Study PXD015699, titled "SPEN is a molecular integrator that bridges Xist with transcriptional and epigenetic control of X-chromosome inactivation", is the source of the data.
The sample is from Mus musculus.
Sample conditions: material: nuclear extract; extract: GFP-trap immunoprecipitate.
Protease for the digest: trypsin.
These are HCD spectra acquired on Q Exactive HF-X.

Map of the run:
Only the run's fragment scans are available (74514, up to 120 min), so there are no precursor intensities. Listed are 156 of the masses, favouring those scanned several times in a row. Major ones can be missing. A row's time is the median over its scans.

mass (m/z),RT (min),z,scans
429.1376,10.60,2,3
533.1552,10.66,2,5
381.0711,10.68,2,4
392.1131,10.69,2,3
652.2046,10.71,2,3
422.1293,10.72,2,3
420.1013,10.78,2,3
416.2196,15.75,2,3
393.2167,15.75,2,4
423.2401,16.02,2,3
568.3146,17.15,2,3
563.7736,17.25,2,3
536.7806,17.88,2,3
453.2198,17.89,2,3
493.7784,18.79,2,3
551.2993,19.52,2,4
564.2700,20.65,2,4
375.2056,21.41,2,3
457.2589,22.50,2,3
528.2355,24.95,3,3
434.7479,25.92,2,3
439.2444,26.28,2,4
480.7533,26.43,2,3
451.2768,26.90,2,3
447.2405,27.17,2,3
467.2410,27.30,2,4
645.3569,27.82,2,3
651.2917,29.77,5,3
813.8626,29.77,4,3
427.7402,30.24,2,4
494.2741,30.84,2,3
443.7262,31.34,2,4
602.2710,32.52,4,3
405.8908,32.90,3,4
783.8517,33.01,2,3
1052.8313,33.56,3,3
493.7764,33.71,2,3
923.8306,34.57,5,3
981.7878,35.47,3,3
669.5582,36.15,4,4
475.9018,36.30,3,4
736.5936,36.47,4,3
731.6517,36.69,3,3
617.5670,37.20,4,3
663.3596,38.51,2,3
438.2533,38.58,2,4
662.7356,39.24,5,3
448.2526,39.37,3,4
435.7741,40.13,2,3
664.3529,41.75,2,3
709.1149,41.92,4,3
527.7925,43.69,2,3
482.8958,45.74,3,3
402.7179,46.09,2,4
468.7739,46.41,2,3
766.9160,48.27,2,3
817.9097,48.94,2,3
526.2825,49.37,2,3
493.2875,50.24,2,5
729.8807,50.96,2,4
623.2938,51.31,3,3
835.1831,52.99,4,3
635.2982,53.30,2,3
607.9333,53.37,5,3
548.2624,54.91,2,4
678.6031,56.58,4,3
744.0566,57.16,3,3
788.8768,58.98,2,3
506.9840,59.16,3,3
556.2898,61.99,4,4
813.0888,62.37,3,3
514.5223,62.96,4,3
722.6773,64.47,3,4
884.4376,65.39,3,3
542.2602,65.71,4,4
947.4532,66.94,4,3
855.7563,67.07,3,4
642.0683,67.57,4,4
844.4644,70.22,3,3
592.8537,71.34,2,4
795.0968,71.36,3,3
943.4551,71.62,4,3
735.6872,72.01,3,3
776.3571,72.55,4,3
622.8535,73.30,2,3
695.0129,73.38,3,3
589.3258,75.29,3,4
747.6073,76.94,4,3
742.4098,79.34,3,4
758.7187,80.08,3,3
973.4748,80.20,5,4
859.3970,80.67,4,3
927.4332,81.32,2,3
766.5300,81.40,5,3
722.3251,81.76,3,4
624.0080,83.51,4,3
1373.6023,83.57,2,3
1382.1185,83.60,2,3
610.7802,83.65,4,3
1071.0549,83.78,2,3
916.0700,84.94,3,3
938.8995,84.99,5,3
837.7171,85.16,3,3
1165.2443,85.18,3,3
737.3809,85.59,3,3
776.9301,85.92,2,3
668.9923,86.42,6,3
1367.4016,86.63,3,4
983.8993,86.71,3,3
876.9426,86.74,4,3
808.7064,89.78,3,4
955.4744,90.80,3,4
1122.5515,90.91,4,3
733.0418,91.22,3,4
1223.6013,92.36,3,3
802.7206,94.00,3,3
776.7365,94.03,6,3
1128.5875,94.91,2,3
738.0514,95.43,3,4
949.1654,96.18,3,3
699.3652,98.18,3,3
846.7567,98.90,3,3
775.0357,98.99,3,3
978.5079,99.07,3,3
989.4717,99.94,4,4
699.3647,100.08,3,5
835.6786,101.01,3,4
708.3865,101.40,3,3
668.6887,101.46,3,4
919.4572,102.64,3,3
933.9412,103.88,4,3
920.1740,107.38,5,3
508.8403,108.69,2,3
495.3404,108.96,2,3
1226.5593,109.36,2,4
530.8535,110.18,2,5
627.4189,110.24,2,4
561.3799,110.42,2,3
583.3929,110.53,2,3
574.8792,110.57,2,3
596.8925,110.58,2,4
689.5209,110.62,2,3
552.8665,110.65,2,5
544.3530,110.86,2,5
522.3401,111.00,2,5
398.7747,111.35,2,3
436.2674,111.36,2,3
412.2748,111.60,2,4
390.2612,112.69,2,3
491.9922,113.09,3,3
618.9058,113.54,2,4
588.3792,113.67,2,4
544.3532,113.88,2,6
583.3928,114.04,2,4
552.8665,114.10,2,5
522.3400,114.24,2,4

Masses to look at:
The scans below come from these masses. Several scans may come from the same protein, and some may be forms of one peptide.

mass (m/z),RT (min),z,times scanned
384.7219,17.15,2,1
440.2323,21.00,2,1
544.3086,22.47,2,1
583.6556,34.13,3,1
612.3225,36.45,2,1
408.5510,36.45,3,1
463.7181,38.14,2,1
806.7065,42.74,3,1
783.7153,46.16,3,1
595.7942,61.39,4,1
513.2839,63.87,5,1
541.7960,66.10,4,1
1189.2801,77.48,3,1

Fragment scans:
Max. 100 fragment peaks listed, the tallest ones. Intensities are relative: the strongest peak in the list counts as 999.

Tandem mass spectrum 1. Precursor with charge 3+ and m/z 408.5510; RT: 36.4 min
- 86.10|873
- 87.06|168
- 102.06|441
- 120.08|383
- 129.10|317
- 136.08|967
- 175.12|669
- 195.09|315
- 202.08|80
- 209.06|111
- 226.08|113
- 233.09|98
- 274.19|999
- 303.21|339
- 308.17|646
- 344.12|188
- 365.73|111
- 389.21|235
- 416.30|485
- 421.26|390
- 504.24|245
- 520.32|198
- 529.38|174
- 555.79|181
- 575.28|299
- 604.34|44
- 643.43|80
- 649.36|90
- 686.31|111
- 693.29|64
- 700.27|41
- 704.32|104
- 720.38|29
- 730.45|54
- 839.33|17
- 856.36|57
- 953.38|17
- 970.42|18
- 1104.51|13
Assignment: GHLLVEADDVR [0.99]
From: E3 ubiquitin-protein ligase TRIM8 (Trim8, Q99PJ2)
Fragment matches: 175.12 is y1; 274.19 is y2; 389.21 is y3; 504.24 is y4; 575.28 is y5; 704.32 is y6; 195.09 is b2; 308.17 is b3; 421.26 is b4; 520.32 is b5; 649.36 is b6; 686.31 is y6-H2O; 86.10 is imm(L/I); 102.06 is imm(E)
Apparently also in the isolation window: ENYDRGYSNLLKR (4+), giving 303.21 is y2; 416.30 is y3; 529.38 is y4; 643.43 is y5; 730.45 is y6

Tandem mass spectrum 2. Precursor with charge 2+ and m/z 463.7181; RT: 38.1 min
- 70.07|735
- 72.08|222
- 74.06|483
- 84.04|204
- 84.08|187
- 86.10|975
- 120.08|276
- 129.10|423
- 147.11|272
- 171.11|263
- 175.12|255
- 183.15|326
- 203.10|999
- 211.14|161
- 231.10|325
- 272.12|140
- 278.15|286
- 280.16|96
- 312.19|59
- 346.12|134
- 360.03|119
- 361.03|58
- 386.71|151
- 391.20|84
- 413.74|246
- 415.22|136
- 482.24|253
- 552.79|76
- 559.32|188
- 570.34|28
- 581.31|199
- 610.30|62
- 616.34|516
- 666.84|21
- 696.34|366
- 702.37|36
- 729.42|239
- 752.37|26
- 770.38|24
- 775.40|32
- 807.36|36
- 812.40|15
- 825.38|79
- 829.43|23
Assignment: TEDVGFMK [0.99]
From: E3 ubiquitin-protein ligase TRIM8 (Trim8, Q99PJ2)
Fragment matches: 147.11 is y1; 278.15 is y2; 482.24 is y4; 581.31 is y5; 696.34 is y6; 825.38 is y7; 231.10 is b2; 346.12 is b3; 129.10 is y1-H2O; 807.36 is y7-H2O; 74.06 is a1; 203.10 is a2; 272.12 is int(DVG); 72.08 is imm(V); 84.04 is imm(E-H2O); 84.08 is imm(K-NH3); 120.08 is imm(F)

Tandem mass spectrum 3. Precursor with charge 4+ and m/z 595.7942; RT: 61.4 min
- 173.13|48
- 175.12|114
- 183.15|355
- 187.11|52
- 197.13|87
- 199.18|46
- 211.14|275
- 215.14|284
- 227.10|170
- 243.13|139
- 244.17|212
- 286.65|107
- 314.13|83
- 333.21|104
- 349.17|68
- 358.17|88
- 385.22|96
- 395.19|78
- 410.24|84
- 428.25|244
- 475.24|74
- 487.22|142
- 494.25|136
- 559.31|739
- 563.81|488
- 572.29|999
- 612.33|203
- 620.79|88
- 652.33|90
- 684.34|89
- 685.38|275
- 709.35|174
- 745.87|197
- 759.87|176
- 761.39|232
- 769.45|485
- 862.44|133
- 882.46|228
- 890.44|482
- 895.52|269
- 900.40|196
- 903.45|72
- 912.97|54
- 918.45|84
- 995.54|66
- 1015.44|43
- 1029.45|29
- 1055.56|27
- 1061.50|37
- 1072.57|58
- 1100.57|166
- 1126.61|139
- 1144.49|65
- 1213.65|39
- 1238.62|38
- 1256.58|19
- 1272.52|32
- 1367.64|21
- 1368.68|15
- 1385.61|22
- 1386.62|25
Assignment: LEEREQDIEDQLYKLESDK [0.90]
From: E3 ubiquitin-protein ligase TRIM8 (Trim8, Q99PJ2)
Fragment matches: 349.17 is y3; 882.46 is y7; 995.54 is y8; 1238.62 is y10; 1367.64 is y11; 684.34 is y11^2; 494.25 is y12^3; 243.13 is b2; 900.40 is b7; 1385.61 is b11; 215.14 is a2; 1386.62 is b11+i
Apparently also in the isolation window: FLEHKGPVFAPPYEPLPESVK (4+), giving 333.21 is y3; 559.31 is y5; 769.45 is y7; 1055.56 is b9

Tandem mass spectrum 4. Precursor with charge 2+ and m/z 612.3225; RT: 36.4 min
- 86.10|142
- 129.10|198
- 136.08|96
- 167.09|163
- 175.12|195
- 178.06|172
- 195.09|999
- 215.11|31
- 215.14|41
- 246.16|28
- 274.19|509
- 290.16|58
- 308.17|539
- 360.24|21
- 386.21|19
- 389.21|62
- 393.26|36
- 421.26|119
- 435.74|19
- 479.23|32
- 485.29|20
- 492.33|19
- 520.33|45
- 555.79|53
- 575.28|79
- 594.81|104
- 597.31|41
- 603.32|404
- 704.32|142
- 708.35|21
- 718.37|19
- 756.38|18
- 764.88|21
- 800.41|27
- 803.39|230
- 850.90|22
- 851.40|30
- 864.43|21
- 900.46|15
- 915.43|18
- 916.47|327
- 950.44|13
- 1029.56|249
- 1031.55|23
The same neutral mass as scan 1, in a different charge state and at about the same time. Shared peaks include scan 1's b3, b4, b5, y1, y2, y3, y5 and y6.
Assignment: GHLLVEADDVR [0.99]
From: E3 ubiquitin-protein ligase TRIM8 (Trim8, Q99PJ2)
Fragment matches: 175.12 is y1; 274.19 is y2; 389.21 is y3; 575.28 is y5; 704.32 is y6; 803.39 is y7; 916.47 is y8; 1029.56 is y9; 195.09 is b2; 308.17 is b3; 421.26 is b4; 520.33 is b5; 290.16 is b3-H2O; 167.09 is a2; 393.26 is a4; 492.33 is a5; 603.32 is prec-H2O^2; 86.10 is imm(L/I)

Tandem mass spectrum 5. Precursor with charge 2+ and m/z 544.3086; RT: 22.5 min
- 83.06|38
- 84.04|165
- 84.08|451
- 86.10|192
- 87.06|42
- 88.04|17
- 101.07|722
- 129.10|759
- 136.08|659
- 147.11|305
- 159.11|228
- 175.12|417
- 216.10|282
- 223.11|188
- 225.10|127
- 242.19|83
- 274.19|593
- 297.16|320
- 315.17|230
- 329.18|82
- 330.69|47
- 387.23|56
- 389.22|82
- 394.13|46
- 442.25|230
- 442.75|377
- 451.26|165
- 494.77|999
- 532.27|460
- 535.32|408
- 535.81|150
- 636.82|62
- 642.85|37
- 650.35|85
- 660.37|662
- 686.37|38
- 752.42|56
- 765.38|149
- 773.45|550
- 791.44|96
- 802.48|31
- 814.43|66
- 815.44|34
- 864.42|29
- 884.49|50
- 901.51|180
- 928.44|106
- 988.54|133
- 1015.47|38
Assignment: VSQLKEEVR [0.99]
From: E3 ubiquitin-protein ligase TRIM8 (Trim8, Q99PJ2)
Fragment matches: 175.12 is y1; 274.19 is y2; 532.27 is y4; 660.37 is y5; 330.69 is y5^2; 773.45 is y6; 901.51 is y7; 451.26 is y7^2; 988.54 is y8; 494.77 is y8^2; 315.17 is b3; 814.43 is b7; 884.49 is y7-NH3; 442.25 is y7-H2O^2; 442.75 is y7-NH3^2; 297.16 is b3-H2O; 159.11 is a2; 216.10 is int(SQ); 242.19 is int(LK); 329.18 is int(SQL); 84.04 is imm(E-H2O); 84.08 is imm(K-NH3); 86.10 is imm(L/I); 101.07 is imm(Q)

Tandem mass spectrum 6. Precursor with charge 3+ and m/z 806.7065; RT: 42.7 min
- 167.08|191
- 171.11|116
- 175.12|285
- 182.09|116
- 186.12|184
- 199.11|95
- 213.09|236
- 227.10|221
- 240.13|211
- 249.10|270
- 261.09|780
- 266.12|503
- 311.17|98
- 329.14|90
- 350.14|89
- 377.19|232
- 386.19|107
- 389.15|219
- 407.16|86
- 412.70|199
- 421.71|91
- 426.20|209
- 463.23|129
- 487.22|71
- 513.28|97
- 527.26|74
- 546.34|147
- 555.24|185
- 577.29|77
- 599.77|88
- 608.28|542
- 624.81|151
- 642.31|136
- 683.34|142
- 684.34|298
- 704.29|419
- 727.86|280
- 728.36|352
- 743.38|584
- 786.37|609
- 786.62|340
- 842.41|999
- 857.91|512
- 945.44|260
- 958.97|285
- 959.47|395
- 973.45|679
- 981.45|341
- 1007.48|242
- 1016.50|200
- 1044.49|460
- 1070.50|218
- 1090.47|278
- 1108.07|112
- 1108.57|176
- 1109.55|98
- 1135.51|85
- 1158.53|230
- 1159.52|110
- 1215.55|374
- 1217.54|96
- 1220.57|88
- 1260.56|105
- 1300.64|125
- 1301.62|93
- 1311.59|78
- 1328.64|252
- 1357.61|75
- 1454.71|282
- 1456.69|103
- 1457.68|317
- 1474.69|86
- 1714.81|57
Assignment: RLNEGNSAMANGIEKEPEAQEM [0.99]
From: Septin-9 (Septin9, Q80UG5)
Fragment matches: 407.16 is y3; 704.29 is y6; 1090.47 is y9; 1260.56 is y11; 513.28 is b4; 684.34 is b6; 386.19 is b7^2; 842.41 is b8; 421.71 is b8^2; 973.45 is b9; 487.22 is b9^2; 1044.49 is b10; 1158.53 is b11; 1215.55 is b12; 608.28 is b12^2; 1328.64 is b13; 1457.68 is b14; 1714.81 is b16; 857.91 is b16^2; 1070.50 is b20^2; 261.09 is y2-H2O; 389.15 is y3-H2O; 377.19 is b7-H2O^2; 412.70 is b8-H2O^2; 599.77 is b12-NH3^2; 1311.59 is b13-NH3; 1300.64 is a13; 171.11 is int(GI); 199.11 is int(EP-CO); 227.10 is int(EP); 329.14 is int(EAQ); 426.20 is int(PEAQ)

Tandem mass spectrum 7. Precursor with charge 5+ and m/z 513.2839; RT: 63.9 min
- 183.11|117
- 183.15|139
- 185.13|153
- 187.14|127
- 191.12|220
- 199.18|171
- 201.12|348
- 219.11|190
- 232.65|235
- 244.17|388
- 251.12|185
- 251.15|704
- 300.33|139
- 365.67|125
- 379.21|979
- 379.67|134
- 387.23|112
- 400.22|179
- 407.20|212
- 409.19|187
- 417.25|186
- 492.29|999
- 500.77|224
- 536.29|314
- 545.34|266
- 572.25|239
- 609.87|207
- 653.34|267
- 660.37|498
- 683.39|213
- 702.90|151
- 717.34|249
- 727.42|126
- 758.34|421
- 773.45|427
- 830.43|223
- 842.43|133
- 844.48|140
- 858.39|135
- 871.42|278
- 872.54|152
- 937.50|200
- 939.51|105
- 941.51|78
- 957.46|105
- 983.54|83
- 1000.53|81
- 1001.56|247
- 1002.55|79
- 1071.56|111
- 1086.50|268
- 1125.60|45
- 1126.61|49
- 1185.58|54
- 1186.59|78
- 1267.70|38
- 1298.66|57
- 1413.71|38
Assignment: LHQLLDEDLRQTVEVLDKAQAK [0.90]
From: E3 ubiquitin-protein ligase TRIM8 (Trim8, Q99PJ2)
Fragment matches: 417.25 is y4; 545.34 is y5; 660.37 is y6; 773.45 is y7; 387.23 is y7^2; 1001.56 is y9; 653.34 is y17^3; 251.15 is b2; 379.21 is b3; 492.29 is b4; 201.12 is y2-NH3; 400.22 is y4-NH3; 983.54 is y9-H2O; 1000.53 is b17-H2O^2

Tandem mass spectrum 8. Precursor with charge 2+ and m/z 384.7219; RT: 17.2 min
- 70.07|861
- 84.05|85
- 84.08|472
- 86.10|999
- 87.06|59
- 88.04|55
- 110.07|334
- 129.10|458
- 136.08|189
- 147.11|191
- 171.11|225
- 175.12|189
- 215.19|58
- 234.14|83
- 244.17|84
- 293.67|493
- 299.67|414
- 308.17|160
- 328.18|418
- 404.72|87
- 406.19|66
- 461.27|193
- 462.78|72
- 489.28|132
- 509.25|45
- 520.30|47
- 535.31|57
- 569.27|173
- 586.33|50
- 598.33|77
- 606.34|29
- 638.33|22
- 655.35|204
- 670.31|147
Assignment: IGHLNSK [0.99]
From: E3 ubiquitin-protein ligase TRIM8 (Trim8, Q99PJ2)
Fragment matches: 147.11 is y1; 234.14 is y2; 461.27 is y4; 598.33 is y5; 299.67 is y5^2; 655.35 is y6; 328.18 is y6^2; 171.11 is b2; 308.17 is b3; 129.10 is y1-H2O; 84.08 is imm(K-NH3); 86.10 is imm(L/I); 87.06 is imm(N); 110.07 is imm(H)

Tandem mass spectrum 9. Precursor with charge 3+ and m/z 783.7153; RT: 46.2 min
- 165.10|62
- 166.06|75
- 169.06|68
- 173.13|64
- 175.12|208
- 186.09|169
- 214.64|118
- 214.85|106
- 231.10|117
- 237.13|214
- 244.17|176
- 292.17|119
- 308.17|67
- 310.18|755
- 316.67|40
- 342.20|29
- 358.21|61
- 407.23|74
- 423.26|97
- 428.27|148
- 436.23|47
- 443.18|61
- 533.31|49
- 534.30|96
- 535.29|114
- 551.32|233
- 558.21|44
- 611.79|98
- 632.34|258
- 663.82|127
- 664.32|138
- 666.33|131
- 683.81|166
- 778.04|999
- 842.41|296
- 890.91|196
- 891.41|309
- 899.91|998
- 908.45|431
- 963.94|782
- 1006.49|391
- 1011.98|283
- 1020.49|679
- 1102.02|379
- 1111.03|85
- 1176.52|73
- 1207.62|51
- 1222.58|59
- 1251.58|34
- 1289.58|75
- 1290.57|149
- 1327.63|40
Assignment: QQERLEEREQDIEDQLYK [0.90]
From: E3 ubiquitin-protein ligase TRIM8 (Trim8, Q99PJ2)
Fragment matches: 310.18 is y2; 423.26 is y3; 551.32 is y4; 666.33 is y5; 908.45 is y7; 1111.03 is y17^2; 663.82 is b10^2; 842.41 is b13^2; 899.91 is b14^2; 963.94 is b15^2; 1020.49 is b16^2; 1102.02 is b17^2; 292.17 is y2-H2O; 533.31 is y4-H2O; 534.30 is y4-NH3; 1006.49 is y8-NH3; 890.91 is b14-H2O^2; 891.41 is b14-NH3^2; 1011.98 is b16-NH3^2; 778.04 is prec-NH3^3; 664.32 is b10^2+i

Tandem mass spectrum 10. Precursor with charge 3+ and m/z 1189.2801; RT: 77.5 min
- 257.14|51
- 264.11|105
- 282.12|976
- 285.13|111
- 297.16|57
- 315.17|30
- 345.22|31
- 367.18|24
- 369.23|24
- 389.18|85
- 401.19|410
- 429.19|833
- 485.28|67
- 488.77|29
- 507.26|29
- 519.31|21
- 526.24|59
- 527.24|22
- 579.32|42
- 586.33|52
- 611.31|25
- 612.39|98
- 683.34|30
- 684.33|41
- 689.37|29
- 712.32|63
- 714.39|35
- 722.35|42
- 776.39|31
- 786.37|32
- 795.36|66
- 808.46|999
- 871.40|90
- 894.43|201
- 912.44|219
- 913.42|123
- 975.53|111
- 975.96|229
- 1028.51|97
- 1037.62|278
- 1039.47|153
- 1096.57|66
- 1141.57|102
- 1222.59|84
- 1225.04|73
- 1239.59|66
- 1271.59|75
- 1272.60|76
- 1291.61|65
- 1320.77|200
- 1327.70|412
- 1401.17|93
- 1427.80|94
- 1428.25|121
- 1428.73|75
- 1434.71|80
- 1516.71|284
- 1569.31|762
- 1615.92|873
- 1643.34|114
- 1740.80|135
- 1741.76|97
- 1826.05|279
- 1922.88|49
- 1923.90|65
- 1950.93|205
Assignment: SGHFPWTVPSQEYSHPLPPTPSVPQSLPGLAVR [0.90]
From: E3 ubiquitin-protein ligase TRIM8 (Trim8, Q99PJ2)
Fragment matches: 345.22 is y3; 612.39 is y6; 1037.62 is y10; 519.31 is y10^2; 1320.77 is y13; 1615.92 is y16; 808.46 is y16^2; 1826.05 is y18; 1327.70 is y25^2; 1569.31 is y29^2; 282.12 is b3; 429.19 is b4; 526.24 is b5; 712.32 is b6; 912.44 is b8; 1516.71 is b13; 1740.80 is b15; 1950.93 is b17; 975.96 is b17^2; 264.11 is b3-H2O; 795.36 is b7-H2O; 894.43 is b8-H2O; 401.19 is a4; 257.14 is int(HF-CO); 285.13 is int(HF); 579.32 is int(PPTPSV)

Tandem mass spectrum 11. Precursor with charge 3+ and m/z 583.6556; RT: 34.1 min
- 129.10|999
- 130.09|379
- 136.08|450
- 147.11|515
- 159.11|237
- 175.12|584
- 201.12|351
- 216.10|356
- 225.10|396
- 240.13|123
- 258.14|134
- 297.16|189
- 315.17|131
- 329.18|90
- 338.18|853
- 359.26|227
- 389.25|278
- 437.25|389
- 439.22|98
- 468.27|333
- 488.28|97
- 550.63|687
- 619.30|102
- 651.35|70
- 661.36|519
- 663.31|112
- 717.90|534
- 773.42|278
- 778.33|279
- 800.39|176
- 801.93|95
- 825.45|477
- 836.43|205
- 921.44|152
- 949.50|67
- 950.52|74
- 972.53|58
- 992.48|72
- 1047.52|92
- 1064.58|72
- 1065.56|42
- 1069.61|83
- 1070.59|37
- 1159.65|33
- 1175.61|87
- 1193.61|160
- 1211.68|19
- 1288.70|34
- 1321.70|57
Relative to scan 5, the neutral mass is about 661.34 Da heavier. Shared peaks include scan 5's b3. Shifted by that mass, divided by the ion's charge: that scan's y4 to 1193.61 (y9 here), y5^2 to 661.36 (y10^2 here), y8^2 to 825.45 (y13^2 here).
Assignment: VSQLKEEVRLQYEK [0.99]
From: E3 ubiquitin-protein ligase TRIM8 (Trim8, Q99PJ2)
Fragment matches: 147.11 is y1; 439.22 is y3; 468.27 is y7^2; 1064.58 is y8; 1193.61 is y9; 661.36 is y10^2; 717.90 is y11^2; 825.45 is y13^2; 550.63 is y13^3; 315.17 is b3; 801.93 is b13^2; 129.10 is y1-H2O; 130.09 is y1-NH3; 258.14 is y2-H2O; 1175.61 is y9-H2O; 773.42 is y12-NH3^2; 297.16 is b3-H2O; 159.11 is a2; 216.10 is int(SQ); 329.18 is int(SQL); 136.08 is imm(Y)

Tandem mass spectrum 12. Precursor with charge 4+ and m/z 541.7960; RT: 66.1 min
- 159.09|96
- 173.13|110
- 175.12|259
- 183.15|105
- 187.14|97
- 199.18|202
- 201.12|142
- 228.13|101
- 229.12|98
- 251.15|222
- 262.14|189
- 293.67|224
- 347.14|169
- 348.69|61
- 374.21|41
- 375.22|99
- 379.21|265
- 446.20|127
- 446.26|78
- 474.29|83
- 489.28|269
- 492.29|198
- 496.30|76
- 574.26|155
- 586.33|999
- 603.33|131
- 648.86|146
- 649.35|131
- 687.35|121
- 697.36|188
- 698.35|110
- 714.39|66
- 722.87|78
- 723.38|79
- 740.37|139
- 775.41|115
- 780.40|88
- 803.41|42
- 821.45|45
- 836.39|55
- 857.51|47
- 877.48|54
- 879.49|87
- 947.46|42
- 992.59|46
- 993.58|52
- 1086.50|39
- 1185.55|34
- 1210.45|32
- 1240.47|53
Relative to scan 7, this peptide measures about 398.23 Da lighter. The peaks in common include that scan's b2, b3 and b4. Moved by the same mass: scan 7's y6 to 262.14 (y2 here), y7 to 375.22 (y3 here), y9 to 603.33 (y5 here).
Assignment: LHQLLDEDLRQTVEVLDK [0.99]
From: E3 ubiquitin-protein ligase TRIM8 (Trim8, Q99PJ2)
Fragment matches: 262.14 is y2; 375.22 is y3; 474.29 is y4; 603.33 is y5; 722.87 is y12^2; 780.40 is y13^2; 251.15 is b2; 379.21 is b3; 492.29 is b4; 649.35 is y11-H2O^2; 947.46 is b8-NH3; 723.38 is b12-NH3^2

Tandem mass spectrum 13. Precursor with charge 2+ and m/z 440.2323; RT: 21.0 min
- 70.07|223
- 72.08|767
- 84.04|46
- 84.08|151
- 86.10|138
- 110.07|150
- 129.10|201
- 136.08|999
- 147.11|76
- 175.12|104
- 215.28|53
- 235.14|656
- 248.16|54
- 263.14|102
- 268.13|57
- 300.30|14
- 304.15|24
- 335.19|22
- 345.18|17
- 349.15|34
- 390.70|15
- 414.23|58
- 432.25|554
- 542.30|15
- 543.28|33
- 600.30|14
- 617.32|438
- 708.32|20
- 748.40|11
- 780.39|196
Assignment: VYGQPSTK [0.99]
From: E3 ubiquitin-protein ligase TRIM8 (Trim8, Q99PJ2)
Fragment matches: 147.11 is y1; 248.16 is y2; 335.19 is y3; 432.25 is y4; 617.32 is y6; 780.39 is y7; 390.70 is y7^2; 263.14 is b2; 129.10 is y1-H2O; 414.23 is y4-H2O; 543.28 is y5-NH3; 600.30 is y6-NH3; 235.14 is a2; 349.15 is int(YGQ); 70.07 is imm(P); 72.08 is imm(V); 84.04 is imm(Q-NH3); 84.08 is imm(K-NH3); 136.08 is imm(Y)

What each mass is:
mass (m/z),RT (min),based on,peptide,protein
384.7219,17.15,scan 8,IGHLNSK,Trim8
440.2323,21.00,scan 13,VYGQPSTK,Trim8
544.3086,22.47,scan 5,VSQLKEEVR,Trim8
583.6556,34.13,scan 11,VSQLKEEVRLQYEK,Trim8
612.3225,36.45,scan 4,GHLLVEADDVR,Trim8
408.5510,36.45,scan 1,GHLLVEADDVR,Trim8
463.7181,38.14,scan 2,TEDVGFMK,Trim8
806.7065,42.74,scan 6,RLNEGNSAMANGIEKEPEAQEM,Septin9
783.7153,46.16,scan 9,QQERLEEREQDIEDQLYK,Trim8
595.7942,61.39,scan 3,LEEREQDIEDQLYKLESDK,Trim8
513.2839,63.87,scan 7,LHQLLDEDLRQTVEVLDKAQAK,Trim8
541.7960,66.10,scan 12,LHQLLDEDLRQTVEVLDK,Trim8
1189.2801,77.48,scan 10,SGHFPWTVPSQEYSHPLPPTPSVPQSLPGLAVR,Trim8

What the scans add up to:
- Scans 1, 2, 3, 4, 5, 7, 8, 9, 10, 11, 12 and 13: 11 peptides of E3 ubiquitin-protein ligase TRIM8 (Trim8, Q99PJ2). These scans cover residues 131-141, 196-218, 225-260, 293-300, 325-331, 490-522 and 539-546 of its 551 residues.